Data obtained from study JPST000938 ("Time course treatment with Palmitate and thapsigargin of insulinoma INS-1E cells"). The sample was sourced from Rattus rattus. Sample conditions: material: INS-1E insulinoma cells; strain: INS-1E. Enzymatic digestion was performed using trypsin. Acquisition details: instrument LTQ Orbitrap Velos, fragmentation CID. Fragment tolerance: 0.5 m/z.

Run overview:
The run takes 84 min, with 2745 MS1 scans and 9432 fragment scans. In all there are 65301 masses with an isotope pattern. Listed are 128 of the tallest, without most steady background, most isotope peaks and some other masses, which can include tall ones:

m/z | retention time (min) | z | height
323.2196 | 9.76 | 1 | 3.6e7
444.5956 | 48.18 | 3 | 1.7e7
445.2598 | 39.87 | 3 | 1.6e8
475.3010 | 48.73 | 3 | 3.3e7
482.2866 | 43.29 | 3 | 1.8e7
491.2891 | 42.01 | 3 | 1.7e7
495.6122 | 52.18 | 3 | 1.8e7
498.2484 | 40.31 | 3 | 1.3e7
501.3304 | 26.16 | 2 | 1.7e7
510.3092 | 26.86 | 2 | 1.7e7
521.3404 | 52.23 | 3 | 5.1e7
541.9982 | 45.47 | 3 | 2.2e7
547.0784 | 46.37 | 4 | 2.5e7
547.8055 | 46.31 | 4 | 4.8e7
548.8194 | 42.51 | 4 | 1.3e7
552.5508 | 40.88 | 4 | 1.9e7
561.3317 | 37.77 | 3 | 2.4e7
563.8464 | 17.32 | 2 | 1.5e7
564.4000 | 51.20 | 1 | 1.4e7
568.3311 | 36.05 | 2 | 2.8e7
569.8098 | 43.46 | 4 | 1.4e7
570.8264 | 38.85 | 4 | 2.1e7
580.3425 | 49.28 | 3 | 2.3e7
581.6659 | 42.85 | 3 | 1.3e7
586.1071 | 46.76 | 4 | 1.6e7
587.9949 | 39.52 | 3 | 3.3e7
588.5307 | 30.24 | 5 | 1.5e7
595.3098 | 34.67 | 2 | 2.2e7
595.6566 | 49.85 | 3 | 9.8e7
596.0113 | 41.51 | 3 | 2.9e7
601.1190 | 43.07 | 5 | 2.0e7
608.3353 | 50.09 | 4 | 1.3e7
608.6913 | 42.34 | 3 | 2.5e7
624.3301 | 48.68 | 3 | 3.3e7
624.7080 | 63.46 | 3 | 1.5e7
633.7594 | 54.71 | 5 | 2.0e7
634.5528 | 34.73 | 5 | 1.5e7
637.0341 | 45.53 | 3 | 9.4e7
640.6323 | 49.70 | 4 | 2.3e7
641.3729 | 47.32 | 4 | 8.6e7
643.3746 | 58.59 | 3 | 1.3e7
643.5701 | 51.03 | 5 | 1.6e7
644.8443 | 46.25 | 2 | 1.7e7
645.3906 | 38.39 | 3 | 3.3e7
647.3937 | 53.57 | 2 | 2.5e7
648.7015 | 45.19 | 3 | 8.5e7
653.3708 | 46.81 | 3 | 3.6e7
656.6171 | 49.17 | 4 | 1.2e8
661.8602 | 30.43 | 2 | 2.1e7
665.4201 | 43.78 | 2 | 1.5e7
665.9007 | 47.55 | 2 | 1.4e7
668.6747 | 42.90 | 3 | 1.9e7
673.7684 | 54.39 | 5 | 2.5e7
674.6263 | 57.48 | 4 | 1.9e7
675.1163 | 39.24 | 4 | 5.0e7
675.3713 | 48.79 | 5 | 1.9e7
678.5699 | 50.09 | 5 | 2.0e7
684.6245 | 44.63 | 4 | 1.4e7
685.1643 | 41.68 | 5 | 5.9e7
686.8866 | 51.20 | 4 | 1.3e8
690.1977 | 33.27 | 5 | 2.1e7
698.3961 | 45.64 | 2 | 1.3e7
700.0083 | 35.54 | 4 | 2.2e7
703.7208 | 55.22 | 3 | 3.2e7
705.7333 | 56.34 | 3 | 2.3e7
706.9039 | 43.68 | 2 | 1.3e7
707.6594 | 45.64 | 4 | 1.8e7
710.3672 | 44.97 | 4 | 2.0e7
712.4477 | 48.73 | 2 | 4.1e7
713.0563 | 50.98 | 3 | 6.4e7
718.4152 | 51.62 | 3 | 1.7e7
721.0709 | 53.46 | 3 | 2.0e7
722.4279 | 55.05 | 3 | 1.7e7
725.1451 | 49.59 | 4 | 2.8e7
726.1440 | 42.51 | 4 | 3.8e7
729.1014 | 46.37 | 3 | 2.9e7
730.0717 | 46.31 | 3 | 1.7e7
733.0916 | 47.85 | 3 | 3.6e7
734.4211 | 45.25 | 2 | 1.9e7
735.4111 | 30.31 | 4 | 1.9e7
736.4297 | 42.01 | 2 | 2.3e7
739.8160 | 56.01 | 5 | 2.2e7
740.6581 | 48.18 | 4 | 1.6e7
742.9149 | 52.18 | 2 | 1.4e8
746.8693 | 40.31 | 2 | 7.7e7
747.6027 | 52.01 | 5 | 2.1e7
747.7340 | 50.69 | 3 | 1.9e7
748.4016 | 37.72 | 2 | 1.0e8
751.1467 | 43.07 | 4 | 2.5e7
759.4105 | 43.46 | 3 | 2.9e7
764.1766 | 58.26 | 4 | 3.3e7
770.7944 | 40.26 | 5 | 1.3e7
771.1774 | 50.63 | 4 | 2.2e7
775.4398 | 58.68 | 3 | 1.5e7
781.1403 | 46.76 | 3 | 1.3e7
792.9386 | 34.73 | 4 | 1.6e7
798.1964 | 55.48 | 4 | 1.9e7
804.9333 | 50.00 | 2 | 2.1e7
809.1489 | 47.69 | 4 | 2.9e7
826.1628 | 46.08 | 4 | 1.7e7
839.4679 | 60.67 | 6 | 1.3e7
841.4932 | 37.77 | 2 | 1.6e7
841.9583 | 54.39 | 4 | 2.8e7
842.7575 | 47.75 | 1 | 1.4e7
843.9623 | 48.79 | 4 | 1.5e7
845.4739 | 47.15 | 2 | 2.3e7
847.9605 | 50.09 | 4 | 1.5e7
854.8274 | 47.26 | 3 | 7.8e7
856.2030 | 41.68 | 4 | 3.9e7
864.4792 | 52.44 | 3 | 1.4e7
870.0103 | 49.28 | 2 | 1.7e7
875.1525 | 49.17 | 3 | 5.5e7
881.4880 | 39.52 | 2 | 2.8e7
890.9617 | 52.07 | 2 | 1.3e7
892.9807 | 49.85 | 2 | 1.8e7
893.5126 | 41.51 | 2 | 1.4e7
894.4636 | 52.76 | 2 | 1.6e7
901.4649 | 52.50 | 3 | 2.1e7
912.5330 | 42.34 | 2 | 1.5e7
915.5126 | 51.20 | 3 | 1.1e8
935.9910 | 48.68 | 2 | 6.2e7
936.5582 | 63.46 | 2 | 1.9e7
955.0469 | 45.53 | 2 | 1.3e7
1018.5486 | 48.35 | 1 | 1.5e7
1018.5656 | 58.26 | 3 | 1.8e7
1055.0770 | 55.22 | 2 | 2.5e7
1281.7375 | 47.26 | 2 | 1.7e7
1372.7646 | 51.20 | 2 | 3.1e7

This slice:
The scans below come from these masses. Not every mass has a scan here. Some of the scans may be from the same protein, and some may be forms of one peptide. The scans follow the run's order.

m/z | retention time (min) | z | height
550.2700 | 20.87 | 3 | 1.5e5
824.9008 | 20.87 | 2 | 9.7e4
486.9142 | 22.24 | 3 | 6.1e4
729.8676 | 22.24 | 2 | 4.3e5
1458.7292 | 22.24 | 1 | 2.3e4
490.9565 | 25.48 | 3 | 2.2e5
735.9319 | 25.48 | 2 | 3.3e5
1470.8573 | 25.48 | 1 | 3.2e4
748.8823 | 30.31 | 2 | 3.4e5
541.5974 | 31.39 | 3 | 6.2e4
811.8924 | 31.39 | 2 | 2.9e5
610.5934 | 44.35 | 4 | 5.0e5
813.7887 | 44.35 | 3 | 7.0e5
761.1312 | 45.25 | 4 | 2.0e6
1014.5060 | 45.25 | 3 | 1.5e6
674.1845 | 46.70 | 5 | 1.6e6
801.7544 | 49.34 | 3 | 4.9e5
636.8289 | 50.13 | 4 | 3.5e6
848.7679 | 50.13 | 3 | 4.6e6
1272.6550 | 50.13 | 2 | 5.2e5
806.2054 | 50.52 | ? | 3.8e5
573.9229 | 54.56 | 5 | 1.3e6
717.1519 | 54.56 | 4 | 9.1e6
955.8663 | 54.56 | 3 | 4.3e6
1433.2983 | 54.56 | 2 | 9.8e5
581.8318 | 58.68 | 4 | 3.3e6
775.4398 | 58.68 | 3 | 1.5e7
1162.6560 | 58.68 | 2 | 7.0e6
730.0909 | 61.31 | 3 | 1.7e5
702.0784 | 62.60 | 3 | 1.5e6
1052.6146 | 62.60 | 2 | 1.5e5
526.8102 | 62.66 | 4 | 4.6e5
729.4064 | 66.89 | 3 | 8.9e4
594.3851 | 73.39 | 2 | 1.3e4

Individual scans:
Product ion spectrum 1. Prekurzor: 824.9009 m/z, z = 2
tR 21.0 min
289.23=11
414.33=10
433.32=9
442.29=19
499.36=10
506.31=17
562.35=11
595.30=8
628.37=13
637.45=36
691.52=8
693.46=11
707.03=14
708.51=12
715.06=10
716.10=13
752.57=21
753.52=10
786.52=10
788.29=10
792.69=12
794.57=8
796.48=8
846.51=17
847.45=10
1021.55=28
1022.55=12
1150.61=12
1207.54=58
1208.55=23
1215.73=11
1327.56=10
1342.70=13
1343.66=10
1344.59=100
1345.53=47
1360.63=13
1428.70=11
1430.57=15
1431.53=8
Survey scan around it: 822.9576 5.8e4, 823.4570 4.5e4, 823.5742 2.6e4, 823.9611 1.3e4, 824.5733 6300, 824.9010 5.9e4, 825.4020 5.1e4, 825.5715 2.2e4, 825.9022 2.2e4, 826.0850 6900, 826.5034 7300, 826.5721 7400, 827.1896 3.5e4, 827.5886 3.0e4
Putative IDs:
- (+304.21)-HGESAW(+31.99)NLENR (confidence 85%)
- other (confidence 15%)
Protein: Phosphoglycerate mutase 1 (Pgam1, P25113, Rattus norvegicus)
Peak identities: y2 = 289.23; a1 = 414.33; b1 = 442.29; b2 = 499.36; y10-H2O++ = 595.30; b3 = 628.37; b5 = 786.52; y8 = 1021.55; y8 isotope = 1022.55; y9 = 1150.61; y10 = 1207.54; y10 isotope = 1208.55; b9-H2O = 1342.70; b9 = 1360.63

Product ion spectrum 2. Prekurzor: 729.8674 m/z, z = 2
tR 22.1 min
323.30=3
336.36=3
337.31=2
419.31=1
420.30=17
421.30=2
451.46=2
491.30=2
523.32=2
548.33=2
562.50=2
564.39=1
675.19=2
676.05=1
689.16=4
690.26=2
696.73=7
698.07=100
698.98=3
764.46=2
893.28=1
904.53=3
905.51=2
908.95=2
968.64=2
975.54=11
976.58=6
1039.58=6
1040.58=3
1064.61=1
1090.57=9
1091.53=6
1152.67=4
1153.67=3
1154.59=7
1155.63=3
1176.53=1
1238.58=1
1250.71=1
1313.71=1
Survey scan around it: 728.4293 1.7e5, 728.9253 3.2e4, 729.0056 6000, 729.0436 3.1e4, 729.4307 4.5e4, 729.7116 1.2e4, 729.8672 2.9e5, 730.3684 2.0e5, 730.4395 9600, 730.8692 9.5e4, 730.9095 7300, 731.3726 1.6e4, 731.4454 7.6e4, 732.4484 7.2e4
Putative IDs:
- (+304.21)-DAGM(+15.99)QLQGYR (confidence 90%)
Protein: Aspartate aminotransferase, mitochondrial (Got2, P00507, Rattus norvegicus)
Peak identities: b1 = 420.30; b1 isotope = 421.30; b2 = 491.30; y4 = 523.32; b3 = 548.33; y6 = 764.46; y8 = 968.64; y9 = 1039.58; y9 isotope = 1040.58; b7 = 1064.61

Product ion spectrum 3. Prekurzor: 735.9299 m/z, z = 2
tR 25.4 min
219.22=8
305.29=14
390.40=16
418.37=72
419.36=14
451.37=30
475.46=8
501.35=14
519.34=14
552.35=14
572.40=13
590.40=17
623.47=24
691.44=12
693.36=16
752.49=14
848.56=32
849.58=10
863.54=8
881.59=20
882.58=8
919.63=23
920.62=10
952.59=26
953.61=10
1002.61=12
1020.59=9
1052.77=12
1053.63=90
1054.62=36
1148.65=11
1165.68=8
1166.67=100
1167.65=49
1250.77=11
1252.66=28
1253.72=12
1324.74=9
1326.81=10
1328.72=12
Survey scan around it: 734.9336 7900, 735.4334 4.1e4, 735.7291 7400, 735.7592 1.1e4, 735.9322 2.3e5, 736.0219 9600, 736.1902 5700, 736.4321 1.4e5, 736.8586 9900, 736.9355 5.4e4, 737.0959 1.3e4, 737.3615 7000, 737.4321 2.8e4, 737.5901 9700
Putative IDs:
- (+304.21)-ITAEEATK(+304.21) (confidence 99%)
Protein: ATP-dependent 6-phosphofructokinase (Pfkm, A0A0G2KBC7, Rattus norvegicus)
Peak identities: a1 = 390.40; b1 = 418.37; b1 isotope = 419.36; y1 = 451.37; b2-H2O = 501.35; b2 = 519.34; y2 = 552.35; b3-H2O = 572.40; b3 = 590.40; y3 = 623.47; a4 = 691.44; y4 = 752.49; b5 = 848.56; b5 isotope = 849.58; y5-H2O = 863.54; y5 = 881.59; y5 isotope = 882.58; b6 = 919.63; b6 isotope = 920.62; y6 = 952.59; y6 isotope = 953.61; b7-H2O = 1002.61; b7 = 1020.59; y7 = 1053.63; y7 isotope = 1054.62

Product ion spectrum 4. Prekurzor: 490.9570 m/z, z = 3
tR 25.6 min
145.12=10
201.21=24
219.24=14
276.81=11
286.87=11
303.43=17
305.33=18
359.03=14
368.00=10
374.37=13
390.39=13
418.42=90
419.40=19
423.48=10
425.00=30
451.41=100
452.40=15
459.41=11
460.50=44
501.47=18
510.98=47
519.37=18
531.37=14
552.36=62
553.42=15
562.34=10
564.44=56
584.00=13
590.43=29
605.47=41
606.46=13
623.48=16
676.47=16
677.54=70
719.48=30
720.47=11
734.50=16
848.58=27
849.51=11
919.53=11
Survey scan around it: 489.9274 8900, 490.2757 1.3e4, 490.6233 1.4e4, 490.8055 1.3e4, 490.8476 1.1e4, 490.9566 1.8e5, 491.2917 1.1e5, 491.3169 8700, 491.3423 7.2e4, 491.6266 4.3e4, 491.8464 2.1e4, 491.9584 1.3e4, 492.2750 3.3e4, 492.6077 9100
The same neutral mass as scan 3, in a different charge state and at about the same time. Shared peaks include that scan's b1, b2, b3, b5, b6, y1, y2 and y3.
Putative IDs:
- (+304.21)-ITAEEATK(+304.21) (confidence 99%)
Protein: ATP-dependent 6-phosphofructokinase (Pfkm, A0A0G2KBC7, Rattus norvegicus)
Peak identities: y2++ = 276.81; a1 = 390.39; b1 = 418.42; b1 isotope = 419.40; b5++ = 425.00; y1 = 451.41; y1 isotope = 452.40; b6++ = 460.50; b2-H2O = 501.47; b7++ = 510.98; b2 = 519.37; y2 = 552.36; y2 isotope = 553.42; b3 = 590.43; y3-H2O = 605.47; y3 = 623.48; b4 = 719.48; b4 isotope = 720.47; y4-H2O = 734.50; b5 = 848.58; b5 isotope = 849.51; b6 = 919.53

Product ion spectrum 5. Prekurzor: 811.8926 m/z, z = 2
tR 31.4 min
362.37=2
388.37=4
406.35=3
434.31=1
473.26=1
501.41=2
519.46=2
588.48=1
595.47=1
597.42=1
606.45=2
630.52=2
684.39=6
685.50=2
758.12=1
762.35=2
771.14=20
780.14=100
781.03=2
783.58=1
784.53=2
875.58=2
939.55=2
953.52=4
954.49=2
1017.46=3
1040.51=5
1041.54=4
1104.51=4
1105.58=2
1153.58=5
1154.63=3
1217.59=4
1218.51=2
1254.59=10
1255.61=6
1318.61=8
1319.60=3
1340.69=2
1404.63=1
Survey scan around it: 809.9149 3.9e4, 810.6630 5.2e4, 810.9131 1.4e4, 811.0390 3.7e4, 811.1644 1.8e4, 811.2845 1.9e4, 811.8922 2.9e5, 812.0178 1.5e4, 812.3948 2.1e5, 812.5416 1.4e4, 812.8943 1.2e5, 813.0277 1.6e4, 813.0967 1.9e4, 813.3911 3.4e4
Putative IDs:
- (+304.21)-TLSGM(+15.99)ESYC(+57.02)VR (confidence 90%)
Protein: T-complex protein 1 subunit delta (Cct4, Q7TPB1, Rattus norvegicus)
Peak identities: b1 = 406.35; y3 = 434.31; b2-H2O = 501.41; b3-H2O = 588.48; y4 = 597.42; b3 = 606.45; y5 = 684.39; y5 isotope = 685.50; b6 = 939.55; y8 = 1017.46; y9 = 1104.51; y9 isotope = 1105.58; y10 = 1217.59; y10 isotope = 1218.51

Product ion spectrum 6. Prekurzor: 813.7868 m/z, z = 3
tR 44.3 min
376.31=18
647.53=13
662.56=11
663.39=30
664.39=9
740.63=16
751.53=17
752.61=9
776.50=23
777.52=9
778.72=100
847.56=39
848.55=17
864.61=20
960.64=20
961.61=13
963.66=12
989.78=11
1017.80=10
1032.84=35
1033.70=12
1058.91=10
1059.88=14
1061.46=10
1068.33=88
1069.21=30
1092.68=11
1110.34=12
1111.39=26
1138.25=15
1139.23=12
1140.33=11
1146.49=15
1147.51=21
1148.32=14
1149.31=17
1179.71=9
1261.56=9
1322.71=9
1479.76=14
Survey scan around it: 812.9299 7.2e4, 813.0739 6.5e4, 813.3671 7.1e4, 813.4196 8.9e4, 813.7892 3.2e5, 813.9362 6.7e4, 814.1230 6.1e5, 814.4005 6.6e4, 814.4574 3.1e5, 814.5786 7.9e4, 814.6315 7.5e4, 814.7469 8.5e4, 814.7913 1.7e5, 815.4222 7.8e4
Putative IDs:
- (+304.21)-ASAELALGENSEVLK(+304.21)SGR (confidence 99%)
Protein: Aspartate aminotransferase, mitochondrial (Got2, P00507, Rattus norvegicus)
Peak identities: b1 = 376.31; y9++ = 647.53; b4 = 663.39; b4 isotope = 664.39; y11++ = 740.63; y4 = 751.53; y4 isotope = 752.61; b5 = 776.50; b5 isotope = 777.52; b6 = 847.56; b6 isotope = 848.55; y5 = 864.61; b7 = 960.64; b7 isotope = 961.61; y6 = 963.66; y17++ = 1032.84; b15++ = 1061.46; y7 = 1092.68; y8 = 1179.71; y11 = 1479.76

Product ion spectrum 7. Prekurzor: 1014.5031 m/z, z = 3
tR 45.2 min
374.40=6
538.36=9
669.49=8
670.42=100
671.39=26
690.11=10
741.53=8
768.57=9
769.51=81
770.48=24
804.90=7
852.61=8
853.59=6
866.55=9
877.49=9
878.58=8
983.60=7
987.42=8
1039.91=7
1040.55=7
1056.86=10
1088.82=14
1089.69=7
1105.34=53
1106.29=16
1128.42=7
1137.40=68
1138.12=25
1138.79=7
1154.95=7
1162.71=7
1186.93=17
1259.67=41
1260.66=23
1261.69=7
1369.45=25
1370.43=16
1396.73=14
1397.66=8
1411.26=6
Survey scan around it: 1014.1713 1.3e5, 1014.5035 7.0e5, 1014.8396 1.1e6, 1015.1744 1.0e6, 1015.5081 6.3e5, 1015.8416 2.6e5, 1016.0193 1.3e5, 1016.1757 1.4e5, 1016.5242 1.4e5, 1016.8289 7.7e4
Putative IDs:
- (+304.21)-SYDVPPPPM(+15.99)EPDHPFYSNISK(+304.21) (confidence 98%)
Protein: Phosphoglycerate mutase 1 (Pgam1, P25113, Rattus norvegicus)
Peak identities: y2 = 538.36; b3 = 670.42; b3 isotope = 671.39; a4 = 741.53; b4 = 769.51; b4 isotope = 770.48; y11++ = 804.90; y5 = 852.61; b5 = 866.55; y15++ = 1039.91; y16++ = 1088.82; y17++ = 1137.40; y7 = 1162.71; y18++ = 1186.93; y8 = 1259.67; y8 isotope = 1260.66; y9 = 1396.73; y9 isotope = 1397.66

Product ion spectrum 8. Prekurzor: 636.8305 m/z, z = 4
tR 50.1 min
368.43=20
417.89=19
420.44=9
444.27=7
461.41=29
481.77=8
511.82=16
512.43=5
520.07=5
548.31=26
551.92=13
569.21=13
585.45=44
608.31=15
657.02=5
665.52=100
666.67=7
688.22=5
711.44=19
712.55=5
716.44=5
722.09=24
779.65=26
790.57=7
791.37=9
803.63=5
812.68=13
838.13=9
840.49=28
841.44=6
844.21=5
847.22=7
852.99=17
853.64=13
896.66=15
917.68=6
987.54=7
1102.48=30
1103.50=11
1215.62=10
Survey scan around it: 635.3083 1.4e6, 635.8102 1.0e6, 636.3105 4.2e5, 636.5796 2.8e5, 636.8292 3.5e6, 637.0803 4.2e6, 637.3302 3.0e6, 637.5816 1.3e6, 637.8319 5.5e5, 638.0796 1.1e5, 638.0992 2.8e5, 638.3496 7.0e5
Putative IDs:
- (+304.21)-DAGYEFDIC(+57.02)FTSVQK(+304.21)R (confidence 99%)
Protein: Phosphoglycerate mutase 1 (Pgam1, P25113, Rattus norvegicus)
Peak identities: y3++ = 368.43; y4++ = 417.89; y8+++ = 444.27; y5++ = 461.41; y9+++ = 481.77; y6++ = 511.82; y10+++ = 520.07; b3 = 548.31; b7++ = 551.92; y11+++ = 569.21; y7++ = 585.45; b8++ = 608.31; y8++ = 665.52; b9++ = 688.22; b4 = 711.44; b4 isotope = 712.55; y9++ = 722.09; y10++ = 779.65; b11-H2O++ = 803.63; b11++ = 812.68; b5 = 840.49; b5 isotope = 841.44; y11-H2O++ = 844.21; y11++ = 852.99; b13-H2O++ = 896.66; y12++ = 917.68; b6 = 987.54; b7 = 1102.48; b7 isotope = 1103.50; b8 = 1215.62

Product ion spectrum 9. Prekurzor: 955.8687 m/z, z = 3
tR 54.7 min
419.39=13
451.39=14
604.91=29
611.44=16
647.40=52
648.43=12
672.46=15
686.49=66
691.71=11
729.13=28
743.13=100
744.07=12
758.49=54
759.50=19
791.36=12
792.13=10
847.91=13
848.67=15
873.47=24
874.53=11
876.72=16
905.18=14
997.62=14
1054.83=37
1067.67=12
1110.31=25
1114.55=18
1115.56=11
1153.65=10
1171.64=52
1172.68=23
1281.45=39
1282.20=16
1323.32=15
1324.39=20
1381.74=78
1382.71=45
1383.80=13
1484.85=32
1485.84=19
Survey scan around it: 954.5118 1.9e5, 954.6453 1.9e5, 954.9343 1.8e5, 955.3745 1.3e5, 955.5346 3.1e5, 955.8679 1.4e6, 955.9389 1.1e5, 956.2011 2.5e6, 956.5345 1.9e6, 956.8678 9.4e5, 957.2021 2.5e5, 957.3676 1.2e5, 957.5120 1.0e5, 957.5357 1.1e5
Putative IDs:
- (+304.21)-NLDK(+304.21)EYLPIGGLADFC(+57.02)K(+304.21) (confidence 99%)
Protein: Aspartate aminotransferase, mitochondrial (Got2, P00507, Rattus norvegicus)
Peak identities: b1 = 419.39; y1 = 451.39; b5++ = 604.91; y2 = 611.44; b3 = 647.40; b3 isotope = 648.43; b6++ = 686.49; y10++ = 691.71; b7++ = 743.13; y3 = 758.49; y3 isotope = 759.50; b8++ = 791.36; b9++ = 847.91; y4 = 873.47; y4 isotope = 874.53; b10++ = 876.72; b11++ = 905.18; b14++ = 1054.83; y14++ = 1110.31; y7 = 1114.55; y7 isotope = 1115.56; y8-H2O = 1153.65; y8 = 1171.64; y8 isotope = 1172.68; y10 = 1381.74; y10 isotope = 1382.71; b7 = 1484.85; b7 isotope = 1485.84

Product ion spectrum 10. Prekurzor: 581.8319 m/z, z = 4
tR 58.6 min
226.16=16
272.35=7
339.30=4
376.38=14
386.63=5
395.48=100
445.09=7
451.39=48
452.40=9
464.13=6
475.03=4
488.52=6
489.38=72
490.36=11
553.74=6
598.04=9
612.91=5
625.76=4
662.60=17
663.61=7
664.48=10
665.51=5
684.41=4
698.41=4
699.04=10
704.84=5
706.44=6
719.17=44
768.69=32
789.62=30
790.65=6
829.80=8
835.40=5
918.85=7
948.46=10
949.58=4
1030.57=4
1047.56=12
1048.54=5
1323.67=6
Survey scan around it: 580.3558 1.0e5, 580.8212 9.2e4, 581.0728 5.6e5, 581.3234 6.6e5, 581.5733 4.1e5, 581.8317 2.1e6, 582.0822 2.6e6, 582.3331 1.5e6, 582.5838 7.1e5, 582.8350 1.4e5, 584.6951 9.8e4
Putative IDs:
- (+304.21)-ALPFW(+31.99)NEEIVPQIK(+304.21) (confidence 35%)
- other (confidence 65%)
Protein: Phosphoglycerate mutase 1 (Pgam1, P25113, Rattus norvegicus), if the peptide is right
Peak identities: y1++ = 226.16; b1 = 376.38; y4++ = 395.48; y5++ = 445.09; y1 = 451.39; y1 isotope = 452.40; b2 = 489.38; b2 isotope = 490.36; b7++ = 598.04; b8++ = 662.60; b9++ = 719.17; b10++ = 768.69; y4 = 789.62; y4 isotope = 790.65; y12++ = 918.85; b6-H2O = 1047.56; b8 = 1323.67

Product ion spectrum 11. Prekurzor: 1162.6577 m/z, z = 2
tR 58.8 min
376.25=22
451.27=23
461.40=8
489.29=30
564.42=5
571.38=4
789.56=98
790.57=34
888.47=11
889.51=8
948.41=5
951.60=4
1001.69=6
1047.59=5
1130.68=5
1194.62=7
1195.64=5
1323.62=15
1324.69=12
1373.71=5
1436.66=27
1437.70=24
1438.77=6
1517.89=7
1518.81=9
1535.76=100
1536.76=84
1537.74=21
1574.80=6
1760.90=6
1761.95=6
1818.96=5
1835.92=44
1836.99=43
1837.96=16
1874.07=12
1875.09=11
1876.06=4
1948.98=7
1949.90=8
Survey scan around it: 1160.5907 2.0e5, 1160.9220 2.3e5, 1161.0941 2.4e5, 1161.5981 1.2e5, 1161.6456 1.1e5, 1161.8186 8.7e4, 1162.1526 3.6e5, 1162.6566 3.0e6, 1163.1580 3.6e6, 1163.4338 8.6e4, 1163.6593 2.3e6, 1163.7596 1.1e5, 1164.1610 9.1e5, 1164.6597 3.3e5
Putative IDs:
- (+304.21)-ALPFW(+31.99)NEEIVPQIK(+304.21) (confidence 90%)
Protein: Phosphoglycerate mutase 1 (Pgam1, P25113, Rattus norvegicus)
Peak identities: b1 = 376.25; y1 = 451.27; a2 = 461.40; b2 = 489.29; y2 = 564.42; y4 = 789.56; y4 isotope = 790.57; y5 = 888.47; y5 isotope = 889.51; b5 = 951.60; y6 = 1001.69; b6-H2O = 1047.59; y7 = 1130.68; b7 = 1194.62; b7 isotope = 1195.64; b8 = 1323.62; b8 isotope = 1324.69; y9 = 1373.71; b9 = 1436.66; b9 isotope = 1437.70; b10-H2O = 1517.89; b10-NH3 = 1518.81; b10 = 1535.76; b10 isotope = 1536.76; y10-NH3 = 1574.80; b12 = 1760.90; b12 isotope = 1761.95; y12-NH3 = 1818.96; y12 = 1835.92; y12 isotope = 1836.99; b13 = 1874.07; b13 isotope = 1875.09; y13 = 1948.98; y13 isotope = 1949.90

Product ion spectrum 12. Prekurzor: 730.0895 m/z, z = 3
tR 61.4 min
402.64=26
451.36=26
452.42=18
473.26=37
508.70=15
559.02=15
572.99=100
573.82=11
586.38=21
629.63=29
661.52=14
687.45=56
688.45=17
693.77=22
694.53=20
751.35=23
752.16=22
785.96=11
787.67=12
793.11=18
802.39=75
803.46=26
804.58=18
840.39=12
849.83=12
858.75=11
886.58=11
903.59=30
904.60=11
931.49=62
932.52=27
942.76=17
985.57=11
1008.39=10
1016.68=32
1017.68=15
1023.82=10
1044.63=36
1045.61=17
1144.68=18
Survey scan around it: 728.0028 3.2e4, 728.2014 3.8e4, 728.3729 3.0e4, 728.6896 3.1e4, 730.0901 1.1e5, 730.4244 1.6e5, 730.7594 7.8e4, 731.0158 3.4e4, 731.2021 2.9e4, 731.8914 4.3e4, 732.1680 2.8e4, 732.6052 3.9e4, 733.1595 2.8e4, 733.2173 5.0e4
Putative IDs:
- (+304.21)-LRTEVIQLEDTLAQVR (confidence 99%)
Protein: E3 ubiquitin-protein ligase BRE1B (Rnf40, Q8CJB9, Rattus norvegicus)
Peak identities: y4 = 473.26; b7++ = 572.99; y5 = 586.38; b8++ = 629.63; y6 = 687.45; y6 isotope = 688.45; b10++ = 751.35; b11-H2O++ = 793.11; y7 = 802.39; y7 isotope = 803.46; b12++ = 858.75; b5 = 903.59; b5 isotope = 904.60; y8 = 931.49; y8 isotope = 932.52; b6 = 1016.68; b6 isotope = 1017.68; y9 = 1044.63; y9 isotope = 1045.61; b7 = 1144.68

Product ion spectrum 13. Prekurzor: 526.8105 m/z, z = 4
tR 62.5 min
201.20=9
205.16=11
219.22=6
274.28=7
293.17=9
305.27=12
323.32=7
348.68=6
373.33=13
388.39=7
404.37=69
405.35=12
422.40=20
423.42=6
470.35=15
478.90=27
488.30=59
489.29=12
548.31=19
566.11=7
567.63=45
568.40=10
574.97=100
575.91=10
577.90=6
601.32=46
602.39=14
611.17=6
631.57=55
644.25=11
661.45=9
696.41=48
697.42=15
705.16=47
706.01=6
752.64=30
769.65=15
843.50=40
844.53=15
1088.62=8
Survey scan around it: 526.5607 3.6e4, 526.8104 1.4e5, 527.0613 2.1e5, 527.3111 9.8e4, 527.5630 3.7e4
Putative IDs:
- (+304.21)-VYEFLDK(+304.21)LDVVR (confidence 99%)
Protein: 26S proteasome non-ATPase regulatory subunit 3 (Psmd3, A6HIT6, Rattus norvegicus)
Peak identities: y2 = 274.28; b3++ = 348.68; y3 = 373.33; b1 = 404.37; b1 isotope = 405.35; b4++ = 422.40; y4-H2O or y9+++ = 470.35; b5++ = 478.90; y4 = 488.30; y4 isotope = 489.29; y7-H2O++ = 566.11; y7++ = 574.97; y5 = 601.32; y5 isotope = 602.39; y8++ = 631.57; b3 = 696.41; b3 isotope = 697.42; y9++ = 705.16; b7++ = 752.64; y10++ = 769.65; b4 = 843.50; b4 isotope = 844.53

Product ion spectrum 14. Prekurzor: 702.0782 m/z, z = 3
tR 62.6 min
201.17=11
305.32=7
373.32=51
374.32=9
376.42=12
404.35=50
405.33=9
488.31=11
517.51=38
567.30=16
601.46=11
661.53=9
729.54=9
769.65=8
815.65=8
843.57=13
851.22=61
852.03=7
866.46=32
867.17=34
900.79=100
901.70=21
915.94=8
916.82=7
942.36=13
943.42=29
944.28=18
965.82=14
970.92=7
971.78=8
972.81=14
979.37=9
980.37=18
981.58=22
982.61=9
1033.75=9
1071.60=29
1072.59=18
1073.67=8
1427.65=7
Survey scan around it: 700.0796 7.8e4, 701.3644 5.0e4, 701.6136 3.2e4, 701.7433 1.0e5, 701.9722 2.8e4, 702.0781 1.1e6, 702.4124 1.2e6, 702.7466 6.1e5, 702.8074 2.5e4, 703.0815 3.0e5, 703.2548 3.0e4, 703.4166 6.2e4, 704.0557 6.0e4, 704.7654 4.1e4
The same neutral mass as scan 13, in a different charge state and at about the same time. Recurring here: scan 13's b1, b4, y3, y4, y5 and y10++.
Putative IDs:
- (+304.21)-VYEFLDK(+304.21)LDVVR (confidence 99%)
Protein: 26S proteasome non-ATPase regulatory subunit 3 (Psmd3, A6HIT6, Rattus norvegicus)
Peak identities: y3 = 373.32; y3 isotope = 374.32; a1 = 376.42; b1 = 404.35; b1 isotope = 405.33; y4 = 488.31; y6++ = 517.51; b2 = 567.30; y5 = 601.46; y10++ = 769.65; a4 = 815.65; b4 = 843.57; y11++ = 851.22; b9++ = 866.46; b10++ = 915.94; b11++ = 965.82; y6 = 1033.75; b6 = 1071.60; b6 isotope = 1072.59

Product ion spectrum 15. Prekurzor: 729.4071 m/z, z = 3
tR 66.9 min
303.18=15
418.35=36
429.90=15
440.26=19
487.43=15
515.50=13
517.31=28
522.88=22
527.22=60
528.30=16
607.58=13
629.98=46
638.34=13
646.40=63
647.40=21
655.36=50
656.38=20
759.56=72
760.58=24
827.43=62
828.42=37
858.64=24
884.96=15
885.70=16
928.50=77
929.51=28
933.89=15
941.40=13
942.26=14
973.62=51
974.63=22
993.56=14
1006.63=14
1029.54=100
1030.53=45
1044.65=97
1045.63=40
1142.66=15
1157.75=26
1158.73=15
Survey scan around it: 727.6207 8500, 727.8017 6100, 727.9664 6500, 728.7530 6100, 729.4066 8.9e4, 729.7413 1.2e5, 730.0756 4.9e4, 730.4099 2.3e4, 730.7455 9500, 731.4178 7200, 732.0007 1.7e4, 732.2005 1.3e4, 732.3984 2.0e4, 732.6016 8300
Putative IDs:
- (+304.21)-IVEIVDAITTTAQSHQR (confidence 99%)
Protein: ATP-dependent 6-phosphofructokinase (Pfkm, A0A0G2KBC7, Rattus norvegicus)
Peak identities: y2 = 303.18; b1 = 418.35; b5++ = 429.90; y3 = 440.26; b6++ = 487.43; y9++ = 515.50; b2 = 517.31; b7++ = 522.88; y4 = 527.22; y4 isotope = 528.30; y11++ = 607.58; b9++ = 629.98; y5-NH3 = 638.34; b3 = 646.40; b3 isotope = 647.40; y5 = 655.36; y5 isotope = 656.38; b4 = 759.56; b4 isotope = 760.58; y7 = 827.43; y7 isotope = 828.42; b5 = 858.64; y16++ = 884.96; y8 = 928.50; y8 isotope = 929.51; b6 = 973.62; b6 isotope = 974.63; b16++ = 1006.63; y9 = 1029.54; y9 isotope = 1030.53; b7 = 1044.65; b7 isotope = 1045.63; y10 = 1142.66; b8 = 1157.75; b8 isotope = 1158.73

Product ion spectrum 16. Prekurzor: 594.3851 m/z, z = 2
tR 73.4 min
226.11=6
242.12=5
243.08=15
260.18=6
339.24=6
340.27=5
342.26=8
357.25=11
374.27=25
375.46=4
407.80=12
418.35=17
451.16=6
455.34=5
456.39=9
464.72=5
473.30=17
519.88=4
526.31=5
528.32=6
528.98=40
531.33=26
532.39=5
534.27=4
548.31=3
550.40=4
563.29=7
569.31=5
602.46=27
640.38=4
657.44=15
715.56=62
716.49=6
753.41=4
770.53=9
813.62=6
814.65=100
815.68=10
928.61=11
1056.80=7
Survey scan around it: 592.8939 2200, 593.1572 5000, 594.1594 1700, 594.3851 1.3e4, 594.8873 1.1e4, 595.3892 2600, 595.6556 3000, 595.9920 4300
Putative IDs:
- (+304.21)-LLALVNQL (confidence 99%)
Protein: DNA mismatch repair protein (Msh6, D4A0U9, Rattus norvegicus)
Peak identities: y2-H2O = 242.12; y2 = 260.18; y3-NH3 = 357.25; y3 = 374.27; y3 isotope = 375.46; b1 = 418.35; y4-H2O = 455.34; y4-NH3 = 456.39; y4 = 473.30; b2 = 531.33; b2 isotope = 532.39; y5-NH3 = 569.31; b3 = 602.46; y6-NH3 = 640.38; y6 = 657.44; b4 = 715.56; b4 isotope = 716.49; y7-NH3 = 753.41; y7 = 770.53; b5 = 814.65; b5 isotope = 815.68; b6 = 928.61; b7 = 1056.80

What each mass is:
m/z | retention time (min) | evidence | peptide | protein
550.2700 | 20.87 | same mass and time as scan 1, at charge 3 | (+304.21)-HGESAW(+31.99)NLENR | Pgam1
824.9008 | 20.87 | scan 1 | (+304.21)-HGESAW(+31.99)NLENR | Pgam1
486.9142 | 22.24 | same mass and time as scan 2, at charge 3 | (+304.21)-DAGM(+15.99)QLQGYR | Got2
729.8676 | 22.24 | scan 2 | (+304.21)-DAGM(+15.99)QLQGYR | Got2
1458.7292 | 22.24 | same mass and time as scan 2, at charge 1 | (+304.21)-DAGM(+15.99)QLQGYR | Got2
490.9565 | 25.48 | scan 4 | (+304.21)-ITAEEATK(+304.21) | Pfkm
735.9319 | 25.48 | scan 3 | (+304.21)-ITAEEATK(+304.21) | Pfkm
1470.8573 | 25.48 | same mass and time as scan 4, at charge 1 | (+304.21)-ITAEEATK(+304.21) | Pfkm
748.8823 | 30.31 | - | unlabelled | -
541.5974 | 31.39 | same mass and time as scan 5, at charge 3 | (+304.21)-TLSGM(+15.99)ESYC(+57.02)VR | Cct4
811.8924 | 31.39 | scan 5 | (+304.21)-TLSGM(+15.99)ESYC(+57.02)VR | Cct4
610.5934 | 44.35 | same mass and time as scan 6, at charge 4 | (+304.21)-ASAELALGENSEVLK(+304.21)SGR | Got2
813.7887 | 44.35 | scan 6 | (+304.21)-ASAELALGENSEVLK(+304.21)SGR | Got2
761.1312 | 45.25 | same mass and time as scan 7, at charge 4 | (+304.21)-SYDVPPPPM(+15.99)EPDHPFYSNISK(+304.21) | Pgam1
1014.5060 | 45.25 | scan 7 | (+304.21)-SYDVPPPPM(+15.99)EPDHPFYSNISK(+304.21) | Pgam1
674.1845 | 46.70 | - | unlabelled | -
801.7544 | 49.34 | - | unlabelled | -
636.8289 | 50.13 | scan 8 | (+304.21)-DAGYEFDIC(+57.02)FTSVQK(+304.21)R | Pgam1
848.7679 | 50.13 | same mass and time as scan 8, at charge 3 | (+304.21)-DAGYEFDIC(+57.02)FTSVQK(+304.21)R | Pgam1
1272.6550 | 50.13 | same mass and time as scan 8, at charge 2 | (+304.21)-DAGYEFDIC(+57.02)FTSVQK(+304.21)R | Pgam1
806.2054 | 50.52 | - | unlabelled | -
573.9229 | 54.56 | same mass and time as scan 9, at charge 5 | (+304.21)-NLDK(+304.21)EYLPIGGLADFC(+57.02)K(+304.21) | Got2
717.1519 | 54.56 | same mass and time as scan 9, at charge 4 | (+304.21)-NLDK(+304.21)EYLPIGGLADFC(+57.02)K(+304.21) | Got2
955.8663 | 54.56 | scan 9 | (+304.21)-NLDK(+304.21)EYLPIGGLADFC(+57.02)K(+304.21) | Got2
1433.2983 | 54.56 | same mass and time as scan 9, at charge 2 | (+304.21)-NLDK(+304.21)EYLPIGGLADFC(+57.02)K(+304.21) | Got2
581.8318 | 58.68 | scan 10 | (+304.21)-ALPFW(+31.99)NEEIVPQIK(+304.21) (only a guess) | Pgam1, if the peptide is right
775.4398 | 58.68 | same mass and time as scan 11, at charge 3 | (+304.21)-ALPFW(+31.99)NEEIVPQIK(+304.21) | Pgam1
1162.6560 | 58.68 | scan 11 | (+304.21)-ALPFW(+31.99)NEEIVPQIK(+304.21) | Pgam1
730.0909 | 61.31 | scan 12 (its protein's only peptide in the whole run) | (+304.21)-LRTEVIQLEDTLAQVR | Rnf40 (rests on one peptide)
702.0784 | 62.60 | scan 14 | (+304.21)-VYEFLDK(+304.21)LDVVR | Psmd3
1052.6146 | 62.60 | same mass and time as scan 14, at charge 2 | (+304.21)-VYEFLDK(+304.21)LDVVR | Psmd3
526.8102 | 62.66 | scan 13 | (+304.21)-VYEFLDK(+304.21)LDVVR | Psmd3
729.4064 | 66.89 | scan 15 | (+304.21)-IVEIVDAITTTAQSHQR | Pfkm
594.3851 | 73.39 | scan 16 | (+304.21)-LLALVNQL | Msh6

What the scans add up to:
- Scans 1, 7, 8 and 11: 4 peptides of Phosphoglycerate mutase 1 (Pgam1, P25113, Rattus norvegicus). These scans cover residues 11-21, 47-62, 118-138 and 163-176 of its 254 residues. Scan 10 may belong here too.
- Scans 2, 6 and 9: 3 peptides of Aspartate aminotransferase, mitochondrial (Got2, P00507, Rattus norvegicus). These scans cover residues 91-125 and 171-180 of its 430 residues.
- Scans 3, 4 and 15: 2 peptides of ATP-dependent 6-phosphofructokinase (Pfkm, A0A0G2KBC7, Rattus norvegicus). These scans cover residues 216-223 and 256-272 of its 851 residues.